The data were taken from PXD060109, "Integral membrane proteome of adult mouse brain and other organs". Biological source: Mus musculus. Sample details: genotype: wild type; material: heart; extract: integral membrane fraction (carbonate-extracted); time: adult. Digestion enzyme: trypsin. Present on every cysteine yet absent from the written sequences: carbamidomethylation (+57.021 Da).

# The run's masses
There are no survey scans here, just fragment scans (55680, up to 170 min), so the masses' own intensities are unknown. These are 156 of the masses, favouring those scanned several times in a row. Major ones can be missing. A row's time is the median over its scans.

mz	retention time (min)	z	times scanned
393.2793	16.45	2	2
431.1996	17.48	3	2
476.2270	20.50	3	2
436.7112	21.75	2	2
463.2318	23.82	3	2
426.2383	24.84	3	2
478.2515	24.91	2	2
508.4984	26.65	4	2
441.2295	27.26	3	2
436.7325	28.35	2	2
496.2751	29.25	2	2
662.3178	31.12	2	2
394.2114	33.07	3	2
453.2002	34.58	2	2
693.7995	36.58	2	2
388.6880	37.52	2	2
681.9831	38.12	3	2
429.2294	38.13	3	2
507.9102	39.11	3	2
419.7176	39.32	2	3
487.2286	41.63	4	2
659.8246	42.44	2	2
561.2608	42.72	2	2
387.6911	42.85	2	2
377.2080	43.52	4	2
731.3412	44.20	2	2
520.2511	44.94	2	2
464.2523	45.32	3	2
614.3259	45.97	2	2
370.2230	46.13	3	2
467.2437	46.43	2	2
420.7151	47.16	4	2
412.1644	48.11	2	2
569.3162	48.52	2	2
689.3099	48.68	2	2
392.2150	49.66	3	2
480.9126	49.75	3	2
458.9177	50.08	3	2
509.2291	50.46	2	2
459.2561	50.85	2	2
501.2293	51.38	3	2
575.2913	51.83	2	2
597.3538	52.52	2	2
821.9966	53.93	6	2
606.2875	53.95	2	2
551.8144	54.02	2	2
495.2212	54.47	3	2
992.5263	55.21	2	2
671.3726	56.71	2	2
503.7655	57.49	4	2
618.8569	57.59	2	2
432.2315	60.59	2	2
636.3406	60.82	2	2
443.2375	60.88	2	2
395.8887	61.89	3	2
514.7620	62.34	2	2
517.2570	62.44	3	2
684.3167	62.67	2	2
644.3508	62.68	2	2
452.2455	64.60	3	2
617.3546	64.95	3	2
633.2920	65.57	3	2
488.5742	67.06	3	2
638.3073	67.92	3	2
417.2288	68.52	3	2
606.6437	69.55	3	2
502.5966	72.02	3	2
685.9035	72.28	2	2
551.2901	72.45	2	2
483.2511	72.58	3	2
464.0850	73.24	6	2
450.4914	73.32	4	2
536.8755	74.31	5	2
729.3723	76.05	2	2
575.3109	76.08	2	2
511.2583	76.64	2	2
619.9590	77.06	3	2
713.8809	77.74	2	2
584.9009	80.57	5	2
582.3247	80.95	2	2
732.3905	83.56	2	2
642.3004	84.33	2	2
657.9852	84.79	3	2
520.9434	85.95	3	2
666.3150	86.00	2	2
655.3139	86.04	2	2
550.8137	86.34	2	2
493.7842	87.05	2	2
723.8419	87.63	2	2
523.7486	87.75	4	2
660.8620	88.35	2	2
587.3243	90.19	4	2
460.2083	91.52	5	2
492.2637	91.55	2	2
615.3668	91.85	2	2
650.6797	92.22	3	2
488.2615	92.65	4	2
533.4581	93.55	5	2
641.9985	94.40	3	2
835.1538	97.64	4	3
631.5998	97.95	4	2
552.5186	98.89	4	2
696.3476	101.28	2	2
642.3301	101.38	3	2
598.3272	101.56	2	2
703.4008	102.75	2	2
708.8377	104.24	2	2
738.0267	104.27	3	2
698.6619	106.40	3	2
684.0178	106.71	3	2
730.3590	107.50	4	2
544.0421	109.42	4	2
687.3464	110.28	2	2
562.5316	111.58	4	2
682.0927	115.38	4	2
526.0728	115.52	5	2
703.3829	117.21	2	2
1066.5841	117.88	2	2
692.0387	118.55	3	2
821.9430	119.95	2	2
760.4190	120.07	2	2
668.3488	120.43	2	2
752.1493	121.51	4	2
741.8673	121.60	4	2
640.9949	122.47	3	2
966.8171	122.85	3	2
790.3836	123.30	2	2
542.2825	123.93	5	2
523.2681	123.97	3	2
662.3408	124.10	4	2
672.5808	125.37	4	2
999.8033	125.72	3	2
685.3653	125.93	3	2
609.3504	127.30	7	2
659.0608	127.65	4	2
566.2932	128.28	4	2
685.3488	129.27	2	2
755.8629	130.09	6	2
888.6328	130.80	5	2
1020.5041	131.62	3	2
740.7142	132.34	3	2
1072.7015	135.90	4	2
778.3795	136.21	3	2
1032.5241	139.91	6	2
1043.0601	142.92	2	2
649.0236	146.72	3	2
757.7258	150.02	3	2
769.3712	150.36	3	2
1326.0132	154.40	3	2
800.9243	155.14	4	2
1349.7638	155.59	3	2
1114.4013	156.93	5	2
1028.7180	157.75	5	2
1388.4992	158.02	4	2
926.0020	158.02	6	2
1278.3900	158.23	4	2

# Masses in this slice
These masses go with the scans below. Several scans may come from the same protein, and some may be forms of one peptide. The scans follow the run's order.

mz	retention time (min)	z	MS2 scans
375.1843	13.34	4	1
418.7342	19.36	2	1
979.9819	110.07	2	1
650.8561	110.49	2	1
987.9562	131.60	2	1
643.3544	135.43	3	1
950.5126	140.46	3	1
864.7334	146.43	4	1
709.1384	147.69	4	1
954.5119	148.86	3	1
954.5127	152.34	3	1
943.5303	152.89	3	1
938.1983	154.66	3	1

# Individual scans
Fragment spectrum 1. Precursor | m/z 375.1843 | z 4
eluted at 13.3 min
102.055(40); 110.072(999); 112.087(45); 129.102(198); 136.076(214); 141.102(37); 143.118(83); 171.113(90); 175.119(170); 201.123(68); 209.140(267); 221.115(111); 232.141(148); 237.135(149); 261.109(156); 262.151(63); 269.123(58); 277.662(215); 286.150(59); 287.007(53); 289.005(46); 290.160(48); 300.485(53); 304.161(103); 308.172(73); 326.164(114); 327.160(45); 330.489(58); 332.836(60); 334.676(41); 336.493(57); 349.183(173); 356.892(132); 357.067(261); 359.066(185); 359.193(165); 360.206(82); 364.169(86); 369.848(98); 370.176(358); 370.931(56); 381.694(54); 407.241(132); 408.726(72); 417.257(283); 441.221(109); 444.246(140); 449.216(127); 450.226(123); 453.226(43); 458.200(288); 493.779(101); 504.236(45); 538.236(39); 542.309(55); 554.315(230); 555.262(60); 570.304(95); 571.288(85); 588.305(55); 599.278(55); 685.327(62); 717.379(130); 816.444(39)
Best hit: ERPTDHRDAASSR, very high
From: Cytochrome c oxidase assembly factor 8 (Coa8, Q9CQW7)
Annotation:
| m/z | ion |
|---|---|
| 102.055 | a1 |
| 110.072 | imm. H |
| 112.087 | imm. R-NH3 |
| 175.119 | y1 |
| 262.151 | y2 |
| 269.123 | b2-NH3 |
| 286.150 | b2 |
| 300.485 | y8+++ |
| 336.493 | b8+++ |
| 349.183 | y3 |
| 370.931 | p-NH3++++ |
| 381.694 | y7++ |
| 441.221 | y8-H2O++ |
| 450.226 | y8++ |
| 504.236 | b8++ |
| 599.278 | b5 |

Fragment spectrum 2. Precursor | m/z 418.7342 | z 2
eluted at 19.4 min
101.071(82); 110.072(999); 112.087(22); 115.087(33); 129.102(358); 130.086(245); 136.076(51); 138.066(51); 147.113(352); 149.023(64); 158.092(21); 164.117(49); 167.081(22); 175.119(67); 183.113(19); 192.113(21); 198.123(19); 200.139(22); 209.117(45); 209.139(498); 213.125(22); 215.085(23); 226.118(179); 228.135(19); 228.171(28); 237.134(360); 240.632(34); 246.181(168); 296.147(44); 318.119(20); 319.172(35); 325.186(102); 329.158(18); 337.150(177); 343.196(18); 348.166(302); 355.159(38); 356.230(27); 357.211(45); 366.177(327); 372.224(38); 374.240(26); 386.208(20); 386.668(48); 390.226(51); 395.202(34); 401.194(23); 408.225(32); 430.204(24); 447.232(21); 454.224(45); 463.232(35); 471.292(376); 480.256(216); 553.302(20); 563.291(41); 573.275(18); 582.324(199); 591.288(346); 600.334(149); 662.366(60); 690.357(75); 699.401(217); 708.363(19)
Best hit: HVEPQVK, very high
From: Mitochondrial import inner membrane translocase subunit TIM14 (Dnajc19, Q9CQV7)
Annotation:
| m/z | ion |
|---|---|
| 101.071 | imm. Q |
| 110.072 | imm. H |
| 129.102 | y1-H2O |
| 130.086 | y1-NH3 |
| 147.113 | y1 |
| 198.123 | internal PQ-CO |
| 200.139 | internal QV-CO |
| 209.139 | a2 |
| 226.118 | internal PQ |
| 228.135 | internal QV |
| 228.171 | y2-H2O |
| 237.134 | b2 |
| 246.181 | y2 |
| 296.147 | b5++ |
| 325.186 | internal PQV |
| 337.150 | internal EPQ-H2O |
| 348.166 | b3-H2O |
| 355.159 | internal EPQ |
| 356.230 | y3-H2O |
| 357.211 | y3-NH3 |
| 366.177 | b3 |
| 374.240 | y3 |
| 463.232 | b4 |
| 471.292 | y4 |
| 563.291 | a5 |
| 573.275 | b5-H2O |
| 582.324 | y5-H2O |
| 591.288 | b5 |
| 600.334 | y5 |
| 662.366 | a6 |
| 690.357 | b6 |
| 699.401 | y6 |

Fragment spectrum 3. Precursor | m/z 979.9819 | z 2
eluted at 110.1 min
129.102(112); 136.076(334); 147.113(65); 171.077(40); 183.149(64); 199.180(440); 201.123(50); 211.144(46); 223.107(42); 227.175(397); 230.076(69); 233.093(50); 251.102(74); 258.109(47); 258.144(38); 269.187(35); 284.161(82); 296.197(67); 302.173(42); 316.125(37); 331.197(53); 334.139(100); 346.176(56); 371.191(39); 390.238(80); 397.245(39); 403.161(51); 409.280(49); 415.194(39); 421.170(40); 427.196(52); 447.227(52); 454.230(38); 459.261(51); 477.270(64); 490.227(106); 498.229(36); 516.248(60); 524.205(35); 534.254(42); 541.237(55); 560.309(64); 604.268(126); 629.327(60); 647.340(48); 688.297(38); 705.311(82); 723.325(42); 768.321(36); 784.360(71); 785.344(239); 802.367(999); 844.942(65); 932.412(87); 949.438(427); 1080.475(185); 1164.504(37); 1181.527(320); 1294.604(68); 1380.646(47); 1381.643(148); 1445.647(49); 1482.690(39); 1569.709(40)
Best hit: LIYSTSLTMFPTNNNS[Formyl]K, high
From: NADH-ubiquinone oxidoreductase chain 2 (mt-Nd2, P03893)
Annotation:
| m/z | ion |
|---|---|
| 129.102 | y1-H2O |
| 136.076 | imm. Y |
| 147.113 | y1 |
| 199.180 | a2 |
| 201.123 | internal SL |
| 223.107 | internal YS-CO |
| 227.175 | b2 |
| 230.076 | internal NS[Formyl] |
| 233.093 | internal TM |
| 251.102 | internal YS |
| 284.161 | internal TSL-H2O |
| 302.173 | internal TSL |
| 346.176 | internal FPT |
| 390.238 | b3 |
| 427.196 | internal PTNN |
| 459.261 | b4-H2O |
| 477.270 | b4 |
| 490.227 | y4 |
| 541.237 | internal PTNNN |
| 560.309 | b5-H2O |
| 604.268 | y5 |
| 647.340 | b6-H2O |
| 705.311 | y6 |
| 784.360 | y7-H2O |
| 785.344 | y7-NH3 |
| 802.367 | y7 |
| 932.412 | y8-NH3 |
| 949.438 | y8 |
| 1080.475 | y9 |
| 1164.504 | y10-NH3 |
| 1181.527 | y10 |
| 1294.604 | y11 |
| 1381.643 | y12 |
| 1482.690 | y13 |
| 1569.709 | y14 |

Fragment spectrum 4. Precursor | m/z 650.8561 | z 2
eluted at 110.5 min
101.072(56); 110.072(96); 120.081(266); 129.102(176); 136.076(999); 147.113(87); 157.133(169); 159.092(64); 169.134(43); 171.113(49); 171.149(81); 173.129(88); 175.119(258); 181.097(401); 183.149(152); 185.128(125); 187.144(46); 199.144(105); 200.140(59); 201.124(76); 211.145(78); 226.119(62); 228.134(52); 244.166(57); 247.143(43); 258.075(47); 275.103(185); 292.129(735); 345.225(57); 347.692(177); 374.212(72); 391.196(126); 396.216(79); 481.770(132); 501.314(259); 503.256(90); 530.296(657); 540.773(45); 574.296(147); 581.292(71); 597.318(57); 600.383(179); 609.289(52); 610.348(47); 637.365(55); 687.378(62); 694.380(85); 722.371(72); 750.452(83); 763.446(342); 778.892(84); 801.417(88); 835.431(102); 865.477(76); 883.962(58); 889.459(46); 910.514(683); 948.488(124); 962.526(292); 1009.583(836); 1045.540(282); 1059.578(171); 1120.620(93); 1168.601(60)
Best hit: YQVFYVGVGLR, very high
From: Sarcospan (Sspn, Q62147)
Annotation:
| m/z | ion |
|---|---|
| 101.072 | imm. Q |
| 120.081 | imm. F |
| 136.076 | imm. Y |
| 171.113 | internal GL |
| 175.119 | y1 |
| 200.140 | internal QV-CO |
| 228.134 | internal QV |
| 247.143 | internal VF |
| 275.103 | b2-NH3 |
| 292.129 | b2 |
| 345.225 | y3 |
| 391.196 | b3 |
| 501.314 | y5 |
| 600.383 | y6 |
| 763.446 | y7 |
| 910.514 | y8 |
| 1009.583 | y9 |
| 1120.620 | y10-NH3 |

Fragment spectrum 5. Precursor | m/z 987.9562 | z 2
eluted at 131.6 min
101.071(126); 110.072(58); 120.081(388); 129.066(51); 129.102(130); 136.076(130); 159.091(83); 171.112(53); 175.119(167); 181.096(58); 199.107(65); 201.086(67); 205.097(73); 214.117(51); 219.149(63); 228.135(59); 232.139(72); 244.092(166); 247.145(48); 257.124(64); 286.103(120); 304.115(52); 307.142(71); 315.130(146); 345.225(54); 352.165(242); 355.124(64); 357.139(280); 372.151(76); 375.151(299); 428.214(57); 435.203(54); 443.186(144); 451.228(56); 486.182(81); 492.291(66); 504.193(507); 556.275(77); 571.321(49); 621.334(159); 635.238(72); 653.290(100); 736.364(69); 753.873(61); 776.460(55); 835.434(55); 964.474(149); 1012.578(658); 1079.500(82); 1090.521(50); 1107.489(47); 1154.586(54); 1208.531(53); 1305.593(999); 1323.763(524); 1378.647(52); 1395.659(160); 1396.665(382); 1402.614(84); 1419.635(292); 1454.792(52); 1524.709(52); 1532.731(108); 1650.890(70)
Best hit: GAQDALNPEDEVDEFLGR, very high
From: Adenylate cyclase type 6 (Adcy6, Q01341)
Annotation:
| m/z | ion |
|---|---|
| 101.071 | a2 |
| 120.081 | imm. F |
| 129.066 | b2 |
| 175.119 | y1 |
| 232.139 | y2 |
| 257.124 | b3 |
| 315.130 | internal AQD |
| 345.225 | y3 |
| 355.124 | b4-NH3 |
| 372.151 | b4 |
| 428.214 | internal QDAL |
| 443.186 | b5 |
| 492.291 | y4 |
| 556.275 | b6 |
| 621.334 | y5 |
| 736.364 | y6 |
| 835.434 | y7 |
| 964.474 | y8 |
| 1079.500 | y9 |
| 1208.531 | y10 |
| 1305.593 | y11 |
| 1402.614 | y12-NH3 |
| 1419.635 | y12 |
| 1532.731 | y13 |

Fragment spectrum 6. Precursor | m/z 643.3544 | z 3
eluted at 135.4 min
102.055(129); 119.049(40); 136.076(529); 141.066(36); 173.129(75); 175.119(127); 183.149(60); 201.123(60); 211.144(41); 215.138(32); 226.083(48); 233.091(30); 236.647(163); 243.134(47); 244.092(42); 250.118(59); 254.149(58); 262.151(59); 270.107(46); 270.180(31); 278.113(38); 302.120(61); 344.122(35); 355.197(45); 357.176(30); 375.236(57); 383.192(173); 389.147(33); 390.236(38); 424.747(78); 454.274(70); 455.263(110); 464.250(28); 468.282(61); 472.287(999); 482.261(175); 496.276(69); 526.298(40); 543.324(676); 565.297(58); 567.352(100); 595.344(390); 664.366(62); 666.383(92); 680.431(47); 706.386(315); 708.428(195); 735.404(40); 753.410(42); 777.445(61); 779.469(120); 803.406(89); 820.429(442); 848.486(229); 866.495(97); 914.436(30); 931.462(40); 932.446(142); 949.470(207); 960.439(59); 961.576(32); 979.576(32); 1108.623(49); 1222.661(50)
Best hit: unidentified

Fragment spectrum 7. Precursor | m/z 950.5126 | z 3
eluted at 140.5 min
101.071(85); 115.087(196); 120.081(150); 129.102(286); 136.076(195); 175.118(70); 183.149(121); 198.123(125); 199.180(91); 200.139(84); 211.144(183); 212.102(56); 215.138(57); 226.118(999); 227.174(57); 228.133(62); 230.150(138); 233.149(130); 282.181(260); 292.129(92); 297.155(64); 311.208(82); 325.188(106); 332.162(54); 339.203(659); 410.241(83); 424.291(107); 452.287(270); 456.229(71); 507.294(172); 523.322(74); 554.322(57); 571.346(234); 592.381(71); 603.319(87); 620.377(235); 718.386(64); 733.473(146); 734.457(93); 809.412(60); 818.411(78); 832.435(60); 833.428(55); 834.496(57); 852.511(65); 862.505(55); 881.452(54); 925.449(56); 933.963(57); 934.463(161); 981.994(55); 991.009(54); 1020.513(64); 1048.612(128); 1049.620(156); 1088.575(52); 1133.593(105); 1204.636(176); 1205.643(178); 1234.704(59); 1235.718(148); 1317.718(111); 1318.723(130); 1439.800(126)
Best hit: TKPNLMFSTLAIM[Oxidation]STMTLPLAPQLIT, low; else TKPNLMFSTLAIMSTM[Oxidation]TLPLAPQLIT, low
Localization is not certain.
From: NADH-ubiquinone oxidoreductase chain 2 (mt-Nd2, P03893)
Annotation, assuming the first:
| m/z | ion |
|---|---|
| 101.071 | imm. Q |
| 120.081 | imm. F |
| 215.138 | y2-H2O |
| 230.150 | b2 |
| 233.149 | y2 |
| 282.181 | internal PLA |
| 297.155 | internal APQ |
| 325.188 | internal PNL |
| 332.162 | internal AIM[Oxidation] |
| 339.203 | internal PQL |
| 410.241 | internal LAPQ |
| 452.287 | internal PQLI |
| 456.229 | internal PNLM |
| 507.294 | internal PLAPQ |
| 554.322 | b5 |
| 571.346 | y5 |
| 620.377 | internal PLAPQL |
| 818.411 | b15-NH3++ |
| 832.435 | b7 |
| 834.496 | y8-H2O |
| 852.511 | y8 |
| 933.963 | b17-H2O++ |
| 934.463 | b17-NH3++ |
| 991.009 | b18-NH3++ |
| 1020.513 | b9 |
| 1049.620 | y10-NH3 |
| 1133.593 | b10 |
| 1204.636 | b11 |
| 1205.643 | b11 isotope |
| 1317.718 | b12 |
| 1318.723 | b12 isotope |
Probable co-eluting peptide: GLYQGFSVSVQGIIIYR/2 at m/z 950.52, with y1 175.118, y6 734.457, y7 862.505, y9 1048.612, y11 1234.704

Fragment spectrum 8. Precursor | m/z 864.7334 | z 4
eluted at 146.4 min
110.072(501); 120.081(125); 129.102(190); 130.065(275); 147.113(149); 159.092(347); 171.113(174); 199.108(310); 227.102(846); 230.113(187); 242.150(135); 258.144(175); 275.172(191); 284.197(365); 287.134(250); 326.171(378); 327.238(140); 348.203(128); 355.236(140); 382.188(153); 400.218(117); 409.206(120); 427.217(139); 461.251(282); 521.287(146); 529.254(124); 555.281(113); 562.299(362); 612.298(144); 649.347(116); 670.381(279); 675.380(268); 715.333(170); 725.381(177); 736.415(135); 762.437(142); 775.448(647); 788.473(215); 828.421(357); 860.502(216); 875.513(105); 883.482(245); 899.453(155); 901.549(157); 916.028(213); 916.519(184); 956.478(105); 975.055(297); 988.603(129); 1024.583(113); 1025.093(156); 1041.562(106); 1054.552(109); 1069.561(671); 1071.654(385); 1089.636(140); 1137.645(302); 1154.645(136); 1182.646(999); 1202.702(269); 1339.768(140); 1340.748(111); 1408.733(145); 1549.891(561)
Best hit: LGLAPFHFWLPEVTQGIPLHMGLILLTWQK, very high
From: NADH-ubiquinone oxidoreductase chain 2 (mt-Nd2, P03893)
Annotation:
| m/z | ion |
|---|---|
| 110.072 | imm. H |
| 120.081 | imm. F |
| 129.102 | y1-H2O |
| 147.113 | y1 |
| 159.092 | imm. W |
| 171.113 | b2 |
| 199.108 | internal PE-CO |
| 227.102 | internal PE |
| 230.113 | internal TQ |
| 242.150 | internal GLA |
| 258.144 | y2-NH3 |
| 275.172 | y2 |
| 284.197 | b3 |
| 287.134 | internal TQG |
| 326.171 | internal PEV |
| 327.238 | a4 |
| 348.203 | internal PLH |
| 355.236 | b4 |
| 382.188 | internal PFH |
| 400.218 | internal TQGI |
| 427.217 | internal PEVT |
| 461.251 | y3 |
| 529.254 | internal PFHF |
| 562.299 | y4 |
| 612.298 | internal PEVTQG |
| 649.347 | internal PLHMGL |
| 670.381 | y11++ |
| 675.380 | y5 |
| 715.333 | internal PFHFW |
| 736.415 | b7 |
| 775.448 | y13++ |
| 788.473 | y6 |
| 828.421 | internal PFHFWL |
| 860.502 | y15++ |
| 883.482 | b8 |
| 901.549 | y7 |
| 975.055 | y17++ |
| 1024.583 | y18++ |
| 1025.093 | y18++ isotope |
| 1041.562 | a9 |
| 1069.561 | b9 |
| 1071.654 | y9 |
| 1137.645 | y20++ |
| 1154.645 | a10 |
| 1182.646 | b10 |
| 1202.702 | y10 |
| 1408.733 | b12 |
| 1549.891 | y13 |

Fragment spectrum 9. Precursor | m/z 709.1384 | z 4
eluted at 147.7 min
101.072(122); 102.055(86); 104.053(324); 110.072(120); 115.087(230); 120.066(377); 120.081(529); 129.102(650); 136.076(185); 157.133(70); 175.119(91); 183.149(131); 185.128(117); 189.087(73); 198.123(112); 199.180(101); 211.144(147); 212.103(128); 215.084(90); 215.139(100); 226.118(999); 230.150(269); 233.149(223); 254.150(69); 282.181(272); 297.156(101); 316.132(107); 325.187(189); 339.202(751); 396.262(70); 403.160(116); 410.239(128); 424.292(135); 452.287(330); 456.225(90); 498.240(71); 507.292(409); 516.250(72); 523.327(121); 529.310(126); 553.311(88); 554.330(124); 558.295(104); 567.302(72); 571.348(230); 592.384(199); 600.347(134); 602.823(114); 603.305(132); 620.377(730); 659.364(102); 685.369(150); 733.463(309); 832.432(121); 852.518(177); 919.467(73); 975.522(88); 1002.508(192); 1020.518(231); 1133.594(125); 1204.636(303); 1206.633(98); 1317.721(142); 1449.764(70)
Best hit: TKPNLMFSTLAIMSTMTLPLAPQLIT, very high
From: NADH-ubiquinone oxidoreductase chain 2 (mt-Nd2, P03893)
Annotation:
| m/z | ion |
|---|---|
| 101.072 | imm. Q |
| 102.055 | y1-H2O |
| 104.053 | imm. M |
| 120.066 | y1 |
| 120.081 | imm. F |
| 215.139 | y2-H2O |
| 230.150 | b2 |
| 233.149 | y2 |
| 282.181 | internal PLA |
| 297.156 | internal APQ |
| 325.187 | internal PNL |
| 339.202 | internal PQL |
| 410.239 | internal LAPQ |
| 452.287 | internal PQLI |
| 456.225 | internal PNLM |
| 507.292 | internal PLAPQ |
| 554.330 | b5 |
| 558.295 | b10-H2O++ |
| 567.302 | b10++ |
| 571.348 | y5 |
| 602.823 | b11++ |
| 620.377 | internal PLAPQL |
| 659.364 | b12++ |
| 685.369 | b6 |
| 832.432 | b7 |
| 852.518 | y8 |
| 919.467 | b8 |
| 1002.508 | b9-H2O |
| 1020.518 | b9 |
| 1133.594 | b10 |
| 1204.636 | b11 |
| 1317.721 | b12 |

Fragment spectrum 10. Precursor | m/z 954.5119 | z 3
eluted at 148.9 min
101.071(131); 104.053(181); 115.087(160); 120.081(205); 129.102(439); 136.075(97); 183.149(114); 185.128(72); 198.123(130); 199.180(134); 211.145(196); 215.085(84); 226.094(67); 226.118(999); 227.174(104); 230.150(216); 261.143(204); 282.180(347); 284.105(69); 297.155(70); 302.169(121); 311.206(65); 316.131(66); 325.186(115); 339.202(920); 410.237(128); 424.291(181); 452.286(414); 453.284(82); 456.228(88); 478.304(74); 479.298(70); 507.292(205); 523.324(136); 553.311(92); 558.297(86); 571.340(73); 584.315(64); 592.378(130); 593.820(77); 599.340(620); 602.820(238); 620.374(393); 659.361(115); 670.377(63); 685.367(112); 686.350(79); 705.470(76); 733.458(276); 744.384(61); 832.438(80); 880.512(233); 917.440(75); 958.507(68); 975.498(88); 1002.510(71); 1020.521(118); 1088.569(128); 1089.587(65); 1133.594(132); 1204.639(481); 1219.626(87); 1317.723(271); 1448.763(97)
Best hit: TKPNLMFSTLAIMSTMTLPLAPQLIT[Formyl], low
From: NADH-ubiquinone oxidoreductase chain 2 (mt-Nd2, P03893), if the peptide is right
Annotation:
| m/z | ion |
|---|---|
| 101.071 | imm. Q |
| 104.053 | imm. M |
| 120.081 | imm. F |
| 230.150 | b2 |
| 261.143 | y2 |
| 282.180 | internal PLA |
| 297.155 | internal APQ |
| 302.169 | internal STL |
| 325.186 | internal PNL |
| 339.202 | internal PQL |
| 410.237 | internal LAPQ |
| 452.286 | internal PQLI |
| 453.284 | internal KPNL |
| 456.228 | internal PNLM |
| 507.292 | internal PLAPQ |
| 558.297 | b10-H2O++ |
| 593.820 | b11-H2O++ |
| 599.340 | y5 |
| 602.820 | b11++ |
| 620.374 | internal PLAPQL |
| 659.361 | b12++ |
| 670.377 | y6 |
| 685.367 | b6 |
| 832.438 | b7 |
| 880.512 | y8 |
| 1002.510 | b9-H2O |
| 1020.521 | b9 |
| 1133.594 | b10 |
| 1204.639 | b11 |
| 1317.723 | b12 |
| 1448.763 | b13 |

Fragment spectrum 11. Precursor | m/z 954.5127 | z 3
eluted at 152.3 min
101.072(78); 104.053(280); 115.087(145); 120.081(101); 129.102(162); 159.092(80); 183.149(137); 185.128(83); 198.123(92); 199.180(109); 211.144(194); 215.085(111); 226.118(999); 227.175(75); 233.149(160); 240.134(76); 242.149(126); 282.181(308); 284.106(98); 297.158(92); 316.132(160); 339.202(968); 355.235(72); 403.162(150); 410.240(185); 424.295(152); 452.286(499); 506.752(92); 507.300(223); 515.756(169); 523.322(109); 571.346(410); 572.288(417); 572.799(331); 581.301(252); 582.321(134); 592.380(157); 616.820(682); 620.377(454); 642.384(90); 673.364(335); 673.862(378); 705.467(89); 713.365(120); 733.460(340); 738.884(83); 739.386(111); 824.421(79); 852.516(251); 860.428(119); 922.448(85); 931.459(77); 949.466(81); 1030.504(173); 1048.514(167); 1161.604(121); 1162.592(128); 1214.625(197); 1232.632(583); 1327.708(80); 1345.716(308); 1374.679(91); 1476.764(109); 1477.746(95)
Best hit: [Formyl]-TKPNLMFSTLAIMSTMTLPLAPQLIT, very low; else T[Formyl]KPNLMFSTLAIMSTMTLPLAPQLIT, very low
Localization is not certain.
From: NADH-ubiquinone oxidoreductase chain 2 (mt-Nd2, P03893), if the peptide is right
Annotation, assuming the first:
| m/z | ion |
|---|---|
| 101.072 | imm. Q |
| 104.053 | imm. M |
| 120.081 | imm. F |
| 183.149 | internal LP-CO |
| 185.128 | internal LA |
| 199.180 | internal LI-CO |
| 211.144 | internal LP |
| 226.118 | b4-H2O++ |
| 227.175 | internal LI |
| 233.149 | y2 |
| 240.134 | b2-H2O |
| 242.149 | internal QL |
| 282.181 | internal PLA |
| 297.158 | internal APQ |
| 339.202 | internal PQL |
| 355.235 | internal QLI |
| 410.240 | internal LAPQ |
| 452.286 | internal PQLI |
| 515.756 | b9-H2O++ |
| 571.346 | y5 |
| 581.301 | b10++ |
| 582.321 | b5 |
| 616.820 | b11++ |
| 620.377 | internal PLAPQL |
| 642.384 | y6 |
| 673.364 | b12++ |
| 673.862 | b12++ isotope |
| 713.365 | b6 |
| 738.884 | b13++ |
| 739.386 | b13++ isotope |
| 852.516 | y8 |
| 860.428 | b7 |
| 1030.504 | b9-H2O |
| 1048.514 | b9 |
| 1161.604 | b10 |
| 1214.625 | b11-H2O |
| 1232.632 | b11 |
| 1327.708 | b12-H2O |
| 1345.716 | b12 |
| 1476.764 | b13 |

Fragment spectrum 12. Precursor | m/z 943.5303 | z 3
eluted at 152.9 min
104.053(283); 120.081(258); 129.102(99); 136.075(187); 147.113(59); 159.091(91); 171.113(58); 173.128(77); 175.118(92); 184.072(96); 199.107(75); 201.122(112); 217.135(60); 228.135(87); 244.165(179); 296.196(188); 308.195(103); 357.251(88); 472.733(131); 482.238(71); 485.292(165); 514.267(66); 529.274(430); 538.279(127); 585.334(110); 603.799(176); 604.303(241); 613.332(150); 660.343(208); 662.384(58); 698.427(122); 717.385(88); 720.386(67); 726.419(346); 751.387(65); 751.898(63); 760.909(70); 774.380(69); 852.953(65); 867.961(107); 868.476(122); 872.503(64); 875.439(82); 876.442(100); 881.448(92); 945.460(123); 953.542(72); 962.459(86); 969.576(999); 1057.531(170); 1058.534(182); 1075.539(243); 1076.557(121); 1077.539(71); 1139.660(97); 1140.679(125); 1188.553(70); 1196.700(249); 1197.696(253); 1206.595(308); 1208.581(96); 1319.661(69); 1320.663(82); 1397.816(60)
Best hit: TPAMLTM[Oxidation]ISLMLLSLGGLPPLTGFLPK, high; else TPAM[Oxidation]LTMISLMLLSLGGLPPLTGFLPK, very low
Localization is not certain.
From: NADH-ubiquinone oxidoreductase chain 2 (mt-Nd2, P03893)
Annotation, assuming the first:
| m/z | ion |
|---|---|
| 104.053 | imm. M |
| 120.081 | imm. F |
| 129.102 | y1-H2O |
| 147.113 | y1 |
| 171.113 | a2 |
| 199.107 | b2 |
| 228.135 | internal LGG |
| 244.165 | y2 |
| 308.195 | internal LPP |
| 357.251 | y3 |
| 485.292 | y9++ |
| 514.267 | b5 |
| 613.332 | internal PPLTGF |
| 662.384 | y6 |
| 875.439 | b8 |
| 962.459 | b9 |
| 969.576 | y9 |
| 1057.531 | b10-H2O |
| 1058.534 | b10-H2O isotope |
| 1075.539 | b10 |
| 1196.700 | y12 |
| 1197.696 | y12 isotope |
| 1206.595 | b11 |
| 1319.661 | b12 |
| 1320.663 | b12 isotope |

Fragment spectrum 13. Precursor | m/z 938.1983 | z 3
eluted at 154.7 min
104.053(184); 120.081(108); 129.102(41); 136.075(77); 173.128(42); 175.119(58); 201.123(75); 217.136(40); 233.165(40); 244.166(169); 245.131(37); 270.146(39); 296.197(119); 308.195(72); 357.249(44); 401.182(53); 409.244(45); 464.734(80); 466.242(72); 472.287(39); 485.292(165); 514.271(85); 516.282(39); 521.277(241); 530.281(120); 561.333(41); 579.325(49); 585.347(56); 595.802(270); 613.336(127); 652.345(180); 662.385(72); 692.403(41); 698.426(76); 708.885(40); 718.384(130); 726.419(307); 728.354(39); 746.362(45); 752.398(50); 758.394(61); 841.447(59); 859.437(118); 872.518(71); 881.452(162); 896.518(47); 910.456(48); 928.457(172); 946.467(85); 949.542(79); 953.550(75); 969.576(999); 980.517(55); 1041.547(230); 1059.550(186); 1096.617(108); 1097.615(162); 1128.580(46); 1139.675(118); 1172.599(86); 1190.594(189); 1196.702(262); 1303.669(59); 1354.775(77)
Against scan 12, this peptide measures about 16.00 Da lighter. The peaks in common include scan 12's b5, y2, y3, y6, y9, y9++ and y12. Shifted by that mass: that scan's b8 to 859.437, b9 to 946.467, b10 to 1059.550, b11 to 1190.594, b12 to 1303.669.
Best hit: TPAMLTMISLMLLSLGGLPPLTGFLPK, very high
From: NADH-ubiquinone oxidoreductase chain 2 (mt-Nd2, P03893)
Annotation:
| m/z | ion |
|---|---|
| 104.053 | imm. M |
| 120.081 | imm. F |
| 129.102 | y1-H2O |
| 173.128 | internal IS-CO |
| 201.123 | internal IS |
| 217.136 | internal ML-CO |
| 244.166 | y2 |
| 245.131 | internal ML |
| 270.146 | b3 |
| 308.195 | internal LPP |
| 357.249 | y3 |
| 401.182 | b4 |
| 409.244 | internal PPLT |
| 485.292 | y9++ |
| 514.271 | b5 |
| 516.282 | internal PLTGF |
| 561.333 | y5 |
| 613.336 | internal PPLTGF |
| 662.385 | y6 |
| 728.354 | b7-H2O |
| 746.362 | b7 |
| 841.447 | b8-H2O |
| 859.437 | b8 |
| 872.518 | y8 |
| 928.457 | b9-H2O |
| 946.467 | b9 |
| 969.576 | y9 |
| 1041.547 | b10-H2O |
| 1059.550 | b10 |
| 1139.675 | y11 |
| 1172.599 | b11-H2O |
| 1190.594 | b11 |
| 1196.702 | y12 |
| 1303.669 | b12 |

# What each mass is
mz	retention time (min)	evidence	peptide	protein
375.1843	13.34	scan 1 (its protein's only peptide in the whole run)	ERPTDHRDAASSR	Coa8 (rests on one peptide)
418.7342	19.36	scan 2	HVEPQVK	Dnajc19
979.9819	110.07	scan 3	LIYSTSLTMFPTNNNS[Formyl]K	mt-Nd2
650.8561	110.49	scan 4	YQVFYVGVGLR	Sspn
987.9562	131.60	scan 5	GAQDALNPEDEVDEFLGR	Adcy6
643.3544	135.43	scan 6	unknown	-
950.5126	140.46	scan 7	TKPNLMFSTLAIM[Oxidation]STMTLPLAPQLIT (site uncertain)	mt-Nd2
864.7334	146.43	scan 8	LGLAPFHFWLPEVTQGIPLHMGLILLTWQK	mt-Nd2
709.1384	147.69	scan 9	TKPNLMFSTLAIMSTMTLPLAPQLIT	mt-Nd2
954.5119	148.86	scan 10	TKPNLMFSTLAIMSTMTLPLAPQLIT[Formyl] (only a guess)	mt-Nd2, if the peptide is right
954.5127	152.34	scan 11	[Formyl]-TKPNLMFSTLAIMSTMTLPLAPQLIT (only a guess)	mt-Nd2, if the peptide is right
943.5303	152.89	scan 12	TPAMLTM[Oxidation]ISLMLLSLGGLPPLTGFLPK (site uncertain)	mt-Nd2
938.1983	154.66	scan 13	TPAMLTMISLMLLSLGGLPPLTGFLPK	mt-Nd2

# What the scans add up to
- Scans 3, 7, 8, 9, 12 and 13: 4 peptides of NADH-ubiquinone oxidoreductase chain 2 (mt-Nd2, P03893). These scans cover residues 106-135, 237-263, 296-312 and 320-345 of its 345 residues. Scans 10 and 11 may belong here too.